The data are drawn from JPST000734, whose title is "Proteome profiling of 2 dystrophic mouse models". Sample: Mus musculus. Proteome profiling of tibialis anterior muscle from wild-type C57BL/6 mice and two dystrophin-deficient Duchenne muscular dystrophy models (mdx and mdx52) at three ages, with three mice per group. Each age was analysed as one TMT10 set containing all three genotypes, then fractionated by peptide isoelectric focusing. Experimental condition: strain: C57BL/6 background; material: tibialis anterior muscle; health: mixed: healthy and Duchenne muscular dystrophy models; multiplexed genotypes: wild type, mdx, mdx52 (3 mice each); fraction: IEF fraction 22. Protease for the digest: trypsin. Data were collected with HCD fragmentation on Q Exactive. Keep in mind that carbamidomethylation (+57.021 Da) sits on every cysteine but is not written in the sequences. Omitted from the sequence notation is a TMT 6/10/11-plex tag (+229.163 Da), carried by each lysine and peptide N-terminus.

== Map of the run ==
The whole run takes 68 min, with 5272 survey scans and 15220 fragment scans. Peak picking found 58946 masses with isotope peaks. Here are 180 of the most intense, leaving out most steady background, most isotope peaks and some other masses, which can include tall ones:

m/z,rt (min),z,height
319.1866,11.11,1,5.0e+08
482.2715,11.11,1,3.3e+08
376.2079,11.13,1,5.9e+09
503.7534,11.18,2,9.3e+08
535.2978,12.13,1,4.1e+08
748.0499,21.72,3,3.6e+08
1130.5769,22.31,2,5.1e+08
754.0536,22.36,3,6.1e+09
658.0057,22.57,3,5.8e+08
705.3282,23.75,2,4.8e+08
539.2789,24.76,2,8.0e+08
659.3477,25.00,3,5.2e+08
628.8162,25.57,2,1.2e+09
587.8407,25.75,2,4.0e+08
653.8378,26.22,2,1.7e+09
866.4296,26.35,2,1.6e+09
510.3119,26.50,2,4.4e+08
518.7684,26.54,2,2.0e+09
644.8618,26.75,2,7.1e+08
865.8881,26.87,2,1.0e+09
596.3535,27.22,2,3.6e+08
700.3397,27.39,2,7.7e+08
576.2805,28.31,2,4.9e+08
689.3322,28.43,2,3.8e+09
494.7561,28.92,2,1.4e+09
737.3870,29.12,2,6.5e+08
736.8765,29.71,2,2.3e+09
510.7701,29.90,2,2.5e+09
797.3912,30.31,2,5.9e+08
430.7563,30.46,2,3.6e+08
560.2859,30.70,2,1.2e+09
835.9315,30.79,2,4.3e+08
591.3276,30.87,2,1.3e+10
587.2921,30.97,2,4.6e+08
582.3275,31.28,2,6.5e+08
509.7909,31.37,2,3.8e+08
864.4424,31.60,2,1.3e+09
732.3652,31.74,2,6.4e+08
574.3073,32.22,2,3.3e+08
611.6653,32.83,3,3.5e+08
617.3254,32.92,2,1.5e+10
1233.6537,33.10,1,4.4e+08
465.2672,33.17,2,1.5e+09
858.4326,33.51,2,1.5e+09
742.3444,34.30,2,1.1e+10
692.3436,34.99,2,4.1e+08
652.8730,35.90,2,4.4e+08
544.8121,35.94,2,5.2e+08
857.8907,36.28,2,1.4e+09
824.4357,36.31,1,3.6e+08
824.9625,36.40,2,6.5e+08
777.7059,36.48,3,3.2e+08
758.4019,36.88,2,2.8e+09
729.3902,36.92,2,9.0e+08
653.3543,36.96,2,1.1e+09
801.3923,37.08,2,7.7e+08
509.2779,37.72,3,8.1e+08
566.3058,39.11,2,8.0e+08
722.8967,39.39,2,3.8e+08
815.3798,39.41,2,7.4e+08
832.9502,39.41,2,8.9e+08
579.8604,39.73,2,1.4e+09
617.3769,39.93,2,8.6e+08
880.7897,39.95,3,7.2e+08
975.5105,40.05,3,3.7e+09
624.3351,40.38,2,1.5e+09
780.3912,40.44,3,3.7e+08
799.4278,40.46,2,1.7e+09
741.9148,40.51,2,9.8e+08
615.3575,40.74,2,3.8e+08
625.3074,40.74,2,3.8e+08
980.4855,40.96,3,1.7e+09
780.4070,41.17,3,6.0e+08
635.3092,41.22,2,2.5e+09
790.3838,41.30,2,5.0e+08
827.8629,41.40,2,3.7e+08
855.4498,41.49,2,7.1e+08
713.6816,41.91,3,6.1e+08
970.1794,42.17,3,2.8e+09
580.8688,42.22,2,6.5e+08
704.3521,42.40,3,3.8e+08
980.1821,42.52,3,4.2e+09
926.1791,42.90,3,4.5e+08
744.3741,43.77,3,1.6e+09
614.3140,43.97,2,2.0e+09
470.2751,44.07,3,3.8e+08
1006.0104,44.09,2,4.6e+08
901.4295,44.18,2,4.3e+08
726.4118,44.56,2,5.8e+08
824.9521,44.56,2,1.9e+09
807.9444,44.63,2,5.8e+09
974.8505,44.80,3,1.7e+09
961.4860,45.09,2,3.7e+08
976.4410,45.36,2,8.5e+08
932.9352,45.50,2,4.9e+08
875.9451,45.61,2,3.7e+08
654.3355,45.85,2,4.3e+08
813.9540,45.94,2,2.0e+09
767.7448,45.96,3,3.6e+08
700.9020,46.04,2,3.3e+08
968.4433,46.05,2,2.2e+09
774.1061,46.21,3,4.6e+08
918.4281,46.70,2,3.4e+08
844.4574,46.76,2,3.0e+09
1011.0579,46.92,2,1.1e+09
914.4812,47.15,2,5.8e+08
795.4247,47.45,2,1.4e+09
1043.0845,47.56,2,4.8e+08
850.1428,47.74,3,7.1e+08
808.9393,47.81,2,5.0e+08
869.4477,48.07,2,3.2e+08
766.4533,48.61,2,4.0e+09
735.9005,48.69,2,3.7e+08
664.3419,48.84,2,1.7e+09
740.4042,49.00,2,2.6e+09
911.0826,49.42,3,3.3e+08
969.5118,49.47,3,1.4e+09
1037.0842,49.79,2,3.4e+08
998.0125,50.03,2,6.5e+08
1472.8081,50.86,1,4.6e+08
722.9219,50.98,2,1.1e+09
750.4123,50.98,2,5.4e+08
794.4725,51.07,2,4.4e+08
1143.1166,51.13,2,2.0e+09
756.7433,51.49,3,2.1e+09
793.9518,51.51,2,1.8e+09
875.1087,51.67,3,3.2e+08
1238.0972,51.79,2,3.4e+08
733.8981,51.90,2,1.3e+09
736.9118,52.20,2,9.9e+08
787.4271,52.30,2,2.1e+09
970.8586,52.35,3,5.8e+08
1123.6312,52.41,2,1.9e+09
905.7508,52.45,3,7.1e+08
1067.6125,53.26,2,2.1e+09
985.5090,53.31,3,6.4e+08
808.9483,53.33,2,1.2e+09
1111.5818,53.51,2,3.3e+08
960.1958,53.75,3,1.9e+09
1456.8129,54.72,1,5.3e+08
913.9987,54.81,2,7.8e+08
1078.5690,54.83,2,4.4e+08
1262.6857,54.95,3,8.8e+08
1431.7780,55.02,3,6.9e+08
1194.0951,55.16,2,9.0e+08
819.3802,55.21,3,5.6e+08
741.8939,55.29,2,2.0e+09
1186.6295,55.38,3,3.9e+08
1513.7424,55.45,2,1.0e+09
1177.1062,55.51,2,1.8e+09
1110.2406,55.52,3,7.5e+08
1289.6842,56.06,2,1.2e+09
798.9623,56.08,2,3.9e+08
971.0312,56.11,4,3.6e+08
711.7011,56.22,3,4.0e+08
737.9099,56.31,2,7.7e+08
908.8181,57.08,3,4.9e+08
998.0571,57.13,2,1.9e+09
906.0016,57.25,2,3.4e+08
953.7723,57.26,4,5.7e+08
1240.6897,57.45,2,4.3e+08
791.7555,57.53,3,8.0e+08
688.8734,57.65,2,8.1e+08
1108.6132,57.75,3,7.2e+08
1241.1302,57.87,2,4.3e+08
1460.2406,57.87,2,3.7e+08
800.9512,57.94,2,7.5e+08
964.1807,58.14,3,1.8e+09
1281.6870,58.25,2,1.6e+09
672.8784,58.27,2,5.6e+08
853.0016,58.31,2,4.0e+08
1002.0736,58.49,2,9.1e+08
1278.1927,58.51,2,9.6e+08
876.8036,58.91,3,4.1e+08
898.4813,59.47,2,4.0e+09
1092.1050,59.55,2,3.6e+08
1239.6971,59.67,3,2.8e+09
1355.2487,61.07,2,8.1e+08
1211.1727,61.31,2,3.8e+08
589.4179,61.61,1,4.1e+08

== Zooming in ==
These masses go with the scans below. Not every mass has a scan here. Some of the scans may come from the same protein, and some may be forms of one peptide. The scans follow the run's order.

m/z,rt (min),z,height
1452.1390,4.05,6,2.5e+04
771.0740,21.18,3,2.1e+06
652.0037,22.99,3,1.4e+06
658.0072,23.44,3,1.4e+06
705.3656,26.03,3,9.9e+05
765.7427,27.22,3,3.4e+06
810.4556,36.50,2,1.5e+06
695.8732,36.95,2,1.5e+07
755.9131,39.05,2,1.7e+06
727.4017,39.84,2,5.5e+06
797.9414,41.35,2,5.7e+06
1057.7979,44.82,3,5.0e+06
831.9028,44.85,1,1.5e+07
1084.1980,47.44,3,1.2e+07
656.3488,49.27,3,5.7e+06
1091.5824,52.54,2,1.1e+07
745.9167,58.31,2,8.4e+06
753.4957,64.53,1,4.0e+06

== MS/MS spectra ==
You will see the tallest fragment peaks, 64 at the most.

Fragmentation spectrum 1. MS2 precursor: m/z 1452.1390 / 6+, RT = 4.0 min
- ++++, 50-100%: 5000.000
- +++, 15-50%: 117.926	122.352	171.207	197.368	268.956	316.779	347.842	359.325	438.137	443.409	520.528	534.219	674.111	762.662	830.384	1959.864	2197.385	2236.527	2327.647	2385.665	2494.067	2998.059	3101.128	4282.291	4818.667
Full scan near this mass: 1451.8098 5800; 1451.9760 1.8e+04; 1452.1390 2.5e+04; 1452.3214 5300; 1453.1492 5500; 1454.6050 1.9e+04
Candidates, best first: no confident match

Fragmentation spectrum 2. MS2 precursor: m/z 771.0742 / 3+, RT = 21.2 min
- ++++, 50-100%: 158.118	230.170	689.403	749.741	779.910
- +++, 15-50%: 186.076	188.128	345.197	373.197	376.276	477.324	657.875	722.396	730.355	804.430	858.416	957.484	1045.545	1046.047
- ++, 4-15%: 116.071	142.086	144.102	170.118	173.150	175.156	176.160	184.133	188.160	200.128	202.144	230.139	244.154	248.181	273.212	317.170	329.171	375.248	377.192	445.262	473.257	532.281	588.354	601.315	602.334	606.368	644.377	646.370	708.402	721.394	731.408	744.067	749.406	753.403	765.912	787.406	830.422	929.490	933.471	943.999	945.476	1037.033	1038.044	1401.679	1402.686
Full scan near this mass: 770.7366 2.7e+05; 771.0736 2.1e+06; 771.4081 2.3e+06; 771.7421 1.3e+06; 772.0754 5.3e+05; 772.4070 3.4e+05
Candidates, best first:
1) DQQEQVKEDM[Oxidation]ETK	99%
From: Ryanodine receptor 1 (Ryr1, E9PZQ0) (or a close relative)
Annotation:
376.276	y1
477.324	y2
606.368	y3
753.403	y4
345.197	b1
473.257	b2
601.315	b3
730.355	b4
858.416	b5
957.484	b6
657.875	b7^2+
722.396	b8^2+
779.910	b9^2+
588.354	y3-H2O
689.403	y4-CH4SO
804.430	y5-CH4SO
933.471	y6-CH4SO
445.262	a2
830.422	a5
929.490	a6
749.741	precursor-CH4SO^3+
602.334	KED internal
230.170	intact tag

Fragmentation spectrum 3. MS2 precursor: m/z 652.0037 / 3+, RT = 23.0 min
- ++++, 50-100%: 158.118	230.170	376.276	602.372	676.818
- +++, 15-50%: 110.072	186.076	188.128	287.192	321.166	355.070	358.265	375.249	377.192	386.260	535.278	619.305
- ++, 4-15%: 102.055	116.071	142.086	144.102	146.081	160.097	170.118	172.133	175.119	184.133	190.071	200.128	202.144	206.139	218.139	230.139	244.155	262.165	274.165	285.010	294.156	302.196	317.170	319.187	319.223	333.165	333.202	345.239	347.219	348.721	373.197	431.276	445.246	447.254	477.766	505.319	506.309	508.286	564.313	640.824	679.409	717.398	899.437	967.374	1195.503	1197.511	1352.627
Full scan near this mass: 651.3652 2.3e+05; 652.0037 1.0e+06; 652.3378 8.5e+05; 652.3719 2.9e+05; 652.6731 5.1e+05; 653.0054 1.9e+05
Candidates, best first:
1) GVPGREEDAD[Dehydrated]DPEK	85%
From: Ryanodine receptor 1 (Ryr1, E9PZQ0)
Annotation:
376.276	y1
505.319	y2
602.372	y3
717.398	y4
287.192	b1
386.260	b2
348.721	b5^2+
477.766	b7^2+
535.278	b8^2+
619.305	b10^2+
1352.627	b11
676.818	b11^2+
244.155	y2-H2O^2+
679.409	b5-NH3
358.265	a2
102.055	immonium E
230.170	intact tag

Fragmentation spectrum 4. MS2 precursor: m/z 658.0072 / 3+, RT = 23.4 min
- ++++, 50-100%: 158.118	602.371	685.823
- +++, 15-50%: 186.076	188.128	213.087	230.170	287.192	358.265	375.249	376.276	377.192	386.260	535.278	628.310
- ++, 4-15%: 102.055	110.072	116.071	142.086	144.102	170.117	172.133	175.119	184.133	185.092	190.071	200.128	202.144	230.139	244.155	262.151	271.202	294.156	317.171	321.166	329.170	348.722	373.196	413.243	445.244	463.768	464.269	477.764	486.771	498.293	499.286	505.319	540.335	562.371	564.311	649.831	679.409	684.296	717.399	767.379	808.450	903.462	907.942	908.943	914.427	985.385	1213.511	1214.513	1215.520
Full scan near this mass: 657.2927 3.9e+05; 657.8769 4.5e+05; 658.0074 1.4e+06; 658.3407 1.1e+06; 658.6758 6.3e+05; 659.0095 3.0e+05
Against scan 3, the neutral mass is about 18.01 Da heavier. The peaks in common include scan 3's b2, b5^2+, b7^2+, b8^2+, y1, y2, y3 and y4. Shifted by that mass, divided by the ion's charge: scan 3's b10^2+ to 628.310, b11^2+ to 685.823.
Candidates, best first:
1) GVPGREEDADDPEK	99%
From: Ryanodine receptor 1 (Ryr1, E9PZQ0)
Annotation:
376.276	y1
505.319	y2
602.371	y3
717.399	y4
903.462	y6
287.192	b1
386.260	b2
540.335	b4
348.722	b5^2+
413.243	b6^2+
477.764	b7^2+
535.278	b8^2+
628.310	b10^2+
685.823	b11^2+
244.155	y2-H2O^2+
679.409	b5-NH3
808.450	b6-NH3
358.265	a2
185.092	DP-CO internal
213.087	DP internal
684.296	PGREED internal
102.055	immonium E
230.170	intact tag

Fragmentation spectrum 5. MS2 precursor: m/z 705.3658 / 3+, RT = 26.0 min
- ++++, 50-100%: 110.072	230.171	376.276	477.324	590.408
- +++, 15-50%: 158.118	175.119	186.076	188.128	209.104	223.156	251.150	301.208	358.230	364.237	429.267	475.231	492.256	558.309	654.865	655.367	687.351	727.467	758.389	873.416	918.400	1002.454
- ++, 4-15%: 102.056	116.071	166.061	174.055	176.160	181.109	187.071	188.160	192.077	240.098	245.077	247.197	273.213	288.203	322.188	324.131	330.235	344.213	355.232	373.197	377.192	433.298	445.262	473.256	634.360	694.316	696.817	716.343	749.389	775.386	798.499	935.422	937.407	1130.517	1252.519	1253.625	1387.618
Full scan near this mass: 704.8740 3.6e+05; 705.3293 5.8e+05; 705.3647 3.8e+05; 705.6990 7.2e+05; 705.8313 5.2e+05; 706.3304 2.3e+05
Candidates, best first:
1) QAEEADEQAN[Deamidated]AHLTK	90%
2) QAEEADEQ[Deamidated]ANAHLTK	5%
The peaks do not settle the modification site.
From: Myosin-3 (Myh3, P13541)
Annotation for the leading candidate:
376.276	y1
477.324	y2
590.408	y3
727.467	y4
364.237	y4^2+
798.499	y5
358.230	b1
429.267	b2
558.309	b3
687.351	b4
758.389	b5
873.416	b6
1002.454	b7
1130.517	b8
1387.618	b11
355.232	y4-H2O^2+
330.235	a1
181.109	AH-CO internal
187.071	AD internal
209.104	AH internal
223.156	HL-CO internal
245.077	DE internal
251.150	HL internal
322.188	AHL internal
324.131	N[Deamidated]AH internal
102.056	immonium E
110.072	immonium H
230.171	intact tag

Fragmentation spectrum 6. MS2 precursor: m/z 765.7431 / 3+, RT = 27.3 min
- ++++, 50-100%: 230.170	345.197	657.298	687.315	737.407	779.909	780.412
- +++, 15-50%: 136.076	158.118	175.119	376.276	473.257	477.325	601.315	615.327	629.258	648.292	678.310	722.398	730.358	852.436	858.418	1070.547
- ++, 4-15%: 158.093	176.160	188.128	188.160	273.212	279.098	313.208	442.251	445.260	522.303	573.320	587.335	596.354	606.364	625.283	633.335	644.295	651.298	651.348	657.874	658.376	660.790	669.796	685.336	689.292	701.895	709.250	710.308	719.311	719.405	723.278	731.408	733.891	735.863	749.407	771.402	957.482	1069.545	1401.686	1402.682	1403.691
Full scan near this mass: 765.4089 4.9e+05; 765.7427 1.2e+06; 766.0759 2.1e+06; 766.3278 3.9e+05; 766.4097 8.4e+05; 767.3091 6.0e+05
Against scan 2, this peptide measures about 15.99 Da lighter. Recurring here: that scan's b5, b6, b7^2+, b8^2+, b9^2+, y1, y2 and y3. Moved by the same mass: scan 2's y4 to 737.407.
Candidates, best first:
1) DQQEQVKEDMETK	99%
From: Ryanodine receptor 1 (Ryr1, E9PZQ0) (or a close relative)
Annotation:
376.276	y1
477.325	y2
606.364	y3
737.407	y4
852.436	y5
719.405	y8^2+
345.197	b1
473.257	b2
601.315	b3
730.358	b4
858.418	b5
957.482	b6
657.874	b7^2+
722.398	b8^2+
779.909	b9^2+
771.402	b9-NH3^2+
445.260	a2
573.320	a3
230.170	intact tag
658.376	b7^2+ isotope
780.412	b9^2+ isotope

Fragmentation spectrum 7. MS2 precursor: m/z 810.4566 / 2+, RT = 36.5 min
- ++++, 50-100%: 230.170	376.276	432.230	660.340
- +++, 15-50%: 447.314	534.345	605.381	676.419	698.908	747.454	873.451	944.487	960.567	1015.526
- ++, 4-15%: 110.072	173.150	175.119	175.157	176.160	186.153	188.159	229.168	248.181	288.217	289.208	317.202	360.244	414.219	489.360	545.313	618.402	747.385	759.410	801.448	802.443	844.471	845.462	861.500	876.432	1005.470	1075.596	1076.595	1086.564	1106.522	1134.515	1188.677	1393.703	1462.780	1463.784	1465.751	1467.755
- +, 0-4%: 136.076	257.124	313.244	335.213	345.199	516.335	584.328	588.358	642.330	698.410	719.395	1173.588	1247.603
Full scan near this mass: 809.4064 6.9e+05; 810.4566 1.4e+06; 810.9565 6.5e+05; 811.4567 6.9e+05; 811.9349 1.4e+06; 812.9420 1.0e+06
Candidates, best first:
1) SDIDVNAAASAK	99%
From: CLIP-associating protein 1 (Clasp1, Q80TV8)
Annotation:
376.276	y1
447.314	y2
534.345	y3
605.381	y4
676.419	y5
747.454	y6
861.500	y7
960.567	y8
1075.596	y9
1188.677	y10
317.202	b1
432.230	b2
545.313	b3
660.340	b4
759.410	b5
873.451	b6
944.487	b7
1015.526	b8
1086.564	b9
1173.588	b10
516.335	y3-H2O
588.358	y4-NH3
844.471	y7-NH3
414.219	b2-H2O
642.330	b4-H2O
289.208	a1
845.462	a6
801.448	precursor-H2O^2+
257.124	NAA internal
230.170	intact tag
1076.595	y9 isotope

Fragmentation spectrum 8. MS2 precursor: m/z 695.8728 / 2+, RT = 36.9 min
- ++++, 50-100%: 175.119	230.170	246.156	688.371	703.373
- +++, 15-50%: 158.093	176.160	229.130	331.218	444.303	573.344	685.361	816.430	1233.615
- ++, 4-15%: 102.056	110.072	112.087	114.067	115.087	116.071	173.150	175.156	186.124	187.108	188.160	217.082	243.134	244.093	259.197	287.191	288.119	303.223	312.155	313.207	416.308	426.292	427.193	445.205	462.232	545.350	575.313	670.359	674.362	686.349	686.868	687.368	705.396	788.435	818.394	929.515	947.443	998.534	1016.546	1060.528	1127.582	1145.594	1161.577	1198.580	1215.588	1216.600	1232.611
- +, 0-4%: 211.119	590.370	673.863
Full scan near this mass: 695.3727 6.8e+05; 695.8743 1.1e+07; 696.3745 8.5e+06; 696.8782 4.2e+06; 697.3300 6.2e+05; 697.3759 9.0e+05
Candidates, best first:
1) TLEDQLSEAR	99%
From: Myosin-3 (Myh3, P13541)
Annotation:
175.119	y1
246.156	y2
462.232	y4
575.313	y5
703.373	y6
818.394	y7
947.443	y8
1060.528	y9
331.218	b1
444.303	b2
573.344	b3
688.371	b4
816.430	b5
929.515	b6
1016.546	b7
1145.594	b8
158.093	y1-NH3
229.130	y2-NH3
445.205	y4-NH3
685.361	y6-H2O
686.349	y6-NH3
426.292	b2-H2O
670.359	b4-H2O
998.534	b7-H2O
1127.582	b8-H2O
303.223	a1
416.308	a2
545.350	a3
788.435	a5
686.868	precursor-H2O^2+
217.082	SE internal
243.134	LE internal
244.093	DQ internal
288.119	SEA internal
102.056	immonium E
112.087	immonium R-NH3
230.170	intact tag

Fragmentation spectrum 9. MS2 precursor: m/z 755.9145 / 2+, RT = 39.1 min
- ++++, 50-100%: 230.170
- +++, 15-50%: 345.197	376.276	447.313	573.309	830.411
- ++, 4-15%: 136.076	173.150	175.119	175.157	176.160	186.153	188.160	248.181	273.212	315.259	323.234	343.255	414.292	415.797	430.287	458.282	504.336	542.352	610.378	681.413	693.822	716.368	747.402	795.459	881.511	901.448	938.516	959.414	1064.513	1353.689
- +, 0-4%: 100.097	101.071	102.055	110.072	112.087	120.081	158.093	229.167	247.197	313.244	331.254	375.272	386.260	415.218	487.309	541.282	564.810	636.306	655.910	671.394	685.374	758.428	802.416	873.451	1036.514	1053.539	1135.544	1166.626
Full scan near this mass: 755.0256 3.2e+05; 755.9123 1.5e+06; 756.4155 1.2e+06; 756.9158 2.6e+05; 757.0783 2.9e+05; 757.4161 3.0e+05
Candidates, best first:
1) DIDE[Methyl]NAYAK	90%
From: 26S proteasome non-ATPase regulatory subunit 2 (Psmd2, Q8VDM4)
Annotation:
376.276	y1
447.313	y2
610.378	y3
681.413	y4
795.459	y5
938.516	y6
1053.539	y7
1166.626	y8
345.197	b1
458.282	b2
573.309	b3
716.368	b4
830.411	b5
901.448	b6
1064.513	b7
1135.544	b8
1036.514	y7-NH3
430.287	a2
802.416	a5
873.451	a6
747.402	precursor-NH3^2+
136.076	immonium Y
230.170	intact tag

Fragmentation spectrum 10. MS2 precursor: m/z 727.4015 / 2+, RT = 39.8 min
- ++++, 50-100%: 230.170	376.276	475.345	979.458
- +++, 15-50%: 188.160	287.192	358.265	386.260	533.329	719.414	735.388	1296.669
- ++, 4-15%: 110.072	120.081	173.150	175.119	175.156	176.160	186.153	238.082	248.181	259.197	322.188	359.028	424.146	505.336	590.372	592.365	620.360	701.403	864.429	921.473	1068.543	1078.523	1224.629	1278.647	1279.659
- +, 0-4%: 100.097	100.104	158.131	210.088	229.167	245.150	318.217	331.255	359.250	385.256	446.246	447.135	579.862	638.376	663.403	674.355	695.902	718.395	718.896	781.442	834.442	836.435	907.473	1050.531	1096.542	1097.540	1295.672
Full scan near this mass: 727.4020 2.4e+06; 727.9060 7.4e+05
Candidates, best first:
1) GVFSDEDVK	99%
From: Ryanodine receptor 1 (Ryr1, E9PZQ0)
Annotation:
376.276	y1
475.345	y2
590.372	y3
719.414	y4
834.442	y5
921.473	y6
1068.543	y7
287.192	b1
386.260	b2
533.329	b3
620.360	b4
735.388	b5
864.429	b6
979.458	b7
1078.523	b8
359.250	y1-NH3
701.403	y4-H2O
1050.531	y7-H2O
259.197	a1
358.265	a2
505.336	a3
592.365	a4
836.435	a6
718.395	precursor-H2O^2+
447.135	SDED internal
120.081	immonium F
230.170	intact tag
718.896	precursor-H2O^2+ isotope

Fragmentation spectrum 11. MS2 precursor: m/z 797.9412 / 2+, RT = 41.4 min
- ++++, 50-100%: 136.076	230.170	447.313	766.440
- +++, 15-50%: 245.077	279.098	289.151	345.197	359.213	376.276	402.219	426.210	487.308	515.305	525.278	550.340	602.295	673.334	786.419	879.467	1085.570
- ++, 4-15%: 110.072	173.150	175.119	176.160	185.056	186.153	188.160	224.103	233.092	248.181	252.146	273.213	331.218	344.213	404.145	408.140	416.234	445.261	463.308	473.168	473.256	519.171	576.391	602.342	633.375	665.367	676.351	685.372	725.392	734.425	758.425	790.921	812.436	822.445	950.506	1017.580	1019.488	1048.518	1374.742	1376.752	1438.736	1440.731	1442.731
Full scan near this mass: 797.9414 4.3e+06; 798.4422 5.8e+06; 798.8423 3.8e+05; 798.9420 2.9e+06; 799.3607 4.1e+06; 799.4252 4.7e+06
Candidates, best first:
1) EGPYVEDLSK	99%
From: Kinesin-like protein KIF16B (Kif16b, B1AVY7)
Annotation:
376.276	y1
463.308	y2
576.391	y3
359.213	b1
416.234	b2
676.351	b4
1019.488	b7
402.219	y5-NH3^2+
331.218	a1
136.076	immonium Y
230.170	intact tag

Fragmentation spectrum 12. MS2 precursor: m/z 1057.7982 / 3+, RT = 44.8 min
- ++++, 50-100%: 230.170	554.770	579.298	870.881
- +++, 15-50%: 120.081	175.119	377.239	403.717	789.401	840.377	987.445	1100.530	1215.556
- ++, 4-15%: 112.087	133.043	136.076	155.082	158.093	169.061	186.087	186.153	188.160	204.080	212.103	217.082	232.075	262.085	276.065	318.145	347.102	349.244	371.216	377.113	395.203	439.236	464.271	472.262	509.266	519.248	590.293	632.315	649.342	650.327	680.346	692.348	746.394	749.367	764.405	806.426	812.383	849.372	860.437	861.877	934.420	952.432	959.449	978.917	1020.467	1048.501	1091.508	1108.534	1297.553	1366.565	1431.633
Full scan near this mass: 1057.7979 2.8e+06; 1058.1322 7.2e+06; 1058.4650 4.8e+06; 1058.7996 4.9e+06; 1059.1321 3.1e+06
Candidates, best first:
1) FSDTCFLDTDGQATCDACAPGYTGRR	99%
From: Basement membrane-specific heparan sulfate proteoglycan core protein (Hspg2, Q05793)
Annotation:
175.119	y1
806.426	y7
403.717	y7^2+
439.236	y8^2+
519.248	y9^2+
1108.534	y10
554.770	y10^2+
870.881	y16^2+
978.917	y18^2+
377.239	b1
464.271	b2
579.298	b3
680.346	b4
840.377	b5
987.445	b6
1100.530	b7
1215.556	b8
1431.633	b10
158.093	y1-NH3
371.216	y3-NH3
472.262	y4-NH3
692.348	y6-NH3
789.401	y7-NH3
395.203	y7-NH3^2+
860.437	y8-NH3
1020.467	y9-NH3
1091.508	y10-NH3
1366.565	y12-NH3
861.877	y16-H2O^2+
349.244	a1
812.383	a5
959.449	a6
155.082	PG internal
186.087	GQ internal
204.080	AC-CO internal
217.082	DT internal
232.075	AC internal
262.085	TC internal
276.065	CD internal
318.145	PGY internal
347.102	CDA internal
377.113	DTC internal
632.315	PGYTGR internal
112.087	immonium R-NH3
120.081	immonium F
133.043	immonium C(cam)
136.076	immonium Y
230.170	intact tag

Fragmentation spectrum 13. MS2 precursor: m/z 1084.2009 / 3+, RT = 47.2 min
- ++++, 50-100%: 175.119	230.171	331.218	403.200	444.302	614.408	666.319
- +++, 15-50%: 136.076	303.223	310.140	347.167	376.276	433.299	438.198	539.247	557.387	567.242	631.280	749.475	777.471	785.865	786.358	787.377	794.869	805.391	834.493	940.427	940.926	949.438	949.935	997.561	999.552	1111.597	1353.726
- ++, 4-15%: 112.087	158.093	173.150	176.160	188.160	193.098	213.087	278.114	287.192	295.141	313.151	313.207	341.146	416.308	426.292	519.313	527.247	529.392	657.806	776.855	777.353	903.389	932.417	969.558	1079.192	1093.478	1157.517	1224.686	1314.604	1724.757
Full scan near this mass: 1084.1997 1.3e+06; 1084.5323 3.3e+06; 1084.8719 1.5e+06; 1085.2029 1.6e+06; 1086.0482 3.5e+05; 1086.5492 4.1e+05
Candidates, best first:
1) TLLGYGYNIEPPDQEPSQVDSQSRGDR	99%
From: Ryanodine receptor 1 (Ryr1, E9PZQ0)
Annotation:
175.119	y1
347.167	y3
805.391	y7
403.200	y7^2+
666.319	y12^2+
794.869	y14^2+
949.438	y17^2+
331.218	b1
444.302	b2
557.387	b3
614.408	b4
777.471	b5
834.493	b6
997.561	b7
1111.597	b8
1224.686	b9
1353.726	b10
158.093	y1-NH3
787.377	y7-H2O
903.389	y8-NH3
1314.604	y12-NH3
657.806	y12-NH3^2+
785.865	y14-H2O^2+
786.358	y14-NH3^2+
940.427	y17-H2O^2+
940.926	y17-NH3^2+
426.292	b2-H2O
303.223	a1
416.308	a2
529.392	a3
749.475	a5
969.558	a7
213.087	PD internal
278.114	YN internal
295.141	PSQ-H2O internal
310.140	PPD internal
313.151	PSQ internal
341.146	PDQ internal
438.198	PPDQ internal
527.247	PSQVD internal
567.242	PPDQE internal
112.087	immonium R-NH3
136.076	immonium Y
230.171	intact tag
949.935	y17^2+ isotope

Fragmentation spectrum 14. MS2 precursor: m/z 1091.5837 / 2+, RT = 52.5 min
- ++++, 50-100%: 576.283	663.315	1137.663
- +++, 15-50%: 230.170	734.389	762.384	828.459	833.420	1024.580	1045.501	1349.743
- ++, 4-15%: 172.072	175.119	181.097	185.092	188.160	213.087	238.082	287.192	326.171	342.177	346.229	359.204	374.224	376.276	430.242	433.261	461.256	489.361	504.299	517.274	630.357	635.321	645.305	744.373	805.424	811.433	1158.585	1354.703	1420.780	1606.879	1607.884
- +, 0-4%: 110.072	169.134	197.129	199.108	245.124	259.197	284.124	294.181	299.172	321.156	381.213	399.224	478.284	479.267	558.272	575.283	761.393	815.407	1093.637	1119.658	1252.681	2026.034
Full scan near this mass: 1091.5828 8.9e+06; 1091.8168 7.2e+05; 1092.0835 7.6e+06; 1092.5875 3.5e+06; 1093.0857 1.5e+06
Candidates, best first:
1) GSSDSVAPDLPVPTLSAPSR	99%
From: LIM domain only 7 (Lmo7, A0AAQ4VMW3)
Annotation:
175.119	y1
359.204	y3
430.242	y4
517.274	y5
630.357	y6
828.459	y8
1024.580	y10
1137.663	y11
1252.681	y12
1349.743	y13
1420.780	y14
1606.879	y16
287.192	b1
374.224	b2
461.256	b3
576.283	b4
663.315	b5
762.384	b6
833.420	b7
1045.501	b9
1158.585	b10
1354.703	b12
245.124	y2-NH3
342.177	y3-NH3
811.433	y8-NH3
1119.658	y11-H2O
558.272	b4-H2O
645.305	b5-H2O
744.373	b6-H2O
815.407	b7-H2O
259.197	a1
346.229	a2
433.261	a3
635.321	a5
734.389	a6
805.424	a7
169.134	PV-CO internal
181.097	PT-H2O internal
185.092	PS internal
197.129	PV internal
199.108	PT internal
213.087	PD internal
284.124	APD internal
294.181	PVP internal
326.171	PDL internal
399.224	PTLS internal
230.170	intact tag
1607.884	y16 isotope

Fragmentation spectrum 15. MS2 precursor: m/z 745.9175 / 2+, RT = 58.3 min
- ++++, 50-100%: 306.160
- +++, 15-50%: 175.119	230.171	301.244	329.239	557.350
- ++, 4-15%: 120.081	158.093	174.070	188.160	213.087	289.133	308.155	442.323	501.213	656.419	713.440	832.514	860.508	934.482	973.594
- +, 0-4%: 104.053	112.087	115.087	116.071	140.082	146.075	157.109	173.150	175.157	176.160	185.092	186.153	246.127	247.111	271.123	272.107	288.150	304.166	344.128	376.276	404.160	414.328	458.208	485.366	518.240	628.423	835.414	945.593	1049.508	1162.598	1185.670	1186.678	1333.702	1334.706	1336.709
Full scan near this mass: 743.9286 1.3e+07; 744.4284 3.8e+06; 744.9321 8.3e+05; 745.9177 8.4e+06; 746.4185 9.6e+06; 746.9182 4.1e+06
Candidates, best first:
1) VLDVGFLPDMR	99%
From: Ryanodine receptor 1 (Ryr1, E9PZQ0)
Annotation:
175.119	y1
306.160	y2
518.240	y4
835.414	y7
934.482	y8
1049.508	y9
1162.598	y10
329.239	b1
442.323	b2
557.350	b3
656.419	b4
713.440	b5
860.508	b6
973.594	b7
1185.670	b9
157.109	y1-H2O
158.093	y1-NH3
288.150	y2-H2O
289.133	y2-NH3
404.160	y3-NH3
501.213	y4-NH3
301.244	a1
414.328	a2
628.423	a4
832.514	a6
945.593	a7
185.092	PD-CO internal
213.087	PD internal
304.166	VGF internal
344.128	PDM internal
104.053	immonium M
112.087	immonium R-NH3
120.081	immonium F
230.171	intact tag
1186.678	b9 isotope

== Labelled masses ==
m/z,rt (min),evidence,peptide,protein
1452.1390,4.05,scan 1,unknown,-
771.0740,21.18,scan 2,DQQEQVKEDM[Oxidation]ETK,Ryr1 (or a close relative)
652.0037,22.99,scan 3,GVPGREEDAD[Dehydrated]DPEK,Ryr1
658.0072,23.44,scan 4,GVPGREEDADDPEK,Ryr1
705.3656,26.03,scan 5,QAEEADEQAN[Deamidated]AHLTK (site uncertain),Myh3
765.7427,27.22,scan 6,DQQEQVKEDMETK,Ryr1 (or a close relative)
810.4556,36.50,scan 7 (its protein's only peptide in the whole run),SDIDVNAAASAK,Clasp1 (rests on one peptide)
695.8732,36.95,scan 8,TLEDQLSEAR,Myh3
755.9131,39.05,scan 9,DIDE[Methyl]NAYAK,Psmd2
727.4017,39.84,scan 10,GVFSDEDVK,Ryr1
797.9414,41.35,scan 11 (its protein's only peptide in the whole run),EGPYVEDLSK,Kif16b (rests on one peptide)
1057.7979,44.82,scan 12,FSDTCFLDTDGQATCDACAPGYTGRR,Hspg2
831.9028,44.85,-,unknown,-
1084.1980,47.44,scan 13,TLLGYGYNIEPPDQEPSQVDSQSRGDR,Ryr1
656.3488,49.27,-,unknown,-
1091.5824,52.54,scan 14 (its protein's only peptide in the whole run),GSSDSVAPDLPVPTLSAPSR,Lmo7 (rests on one peptide)
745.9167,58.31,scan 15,VLDVGFLPDMR,Ryr1
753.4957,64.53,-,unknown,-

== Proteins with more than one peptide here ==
- Scans 2, 3, 4, 6, 10, 13 and 15: 5 peptides of Ryanodine receptor 1 (Ryr1, E9PZQ0). These scans cover residues 1046-1072, 1854-1862, 2522-2532, 3579-3592 and 4943-4955 of its 5035 residues. 1 of the peptides could also come from a close relative.
- Scans 5 and 8: 2 peptides of Myosin-3 (Myh3, P13541). These scans cover residues 1252-1261 and 1882-1896 of its 1940 residues.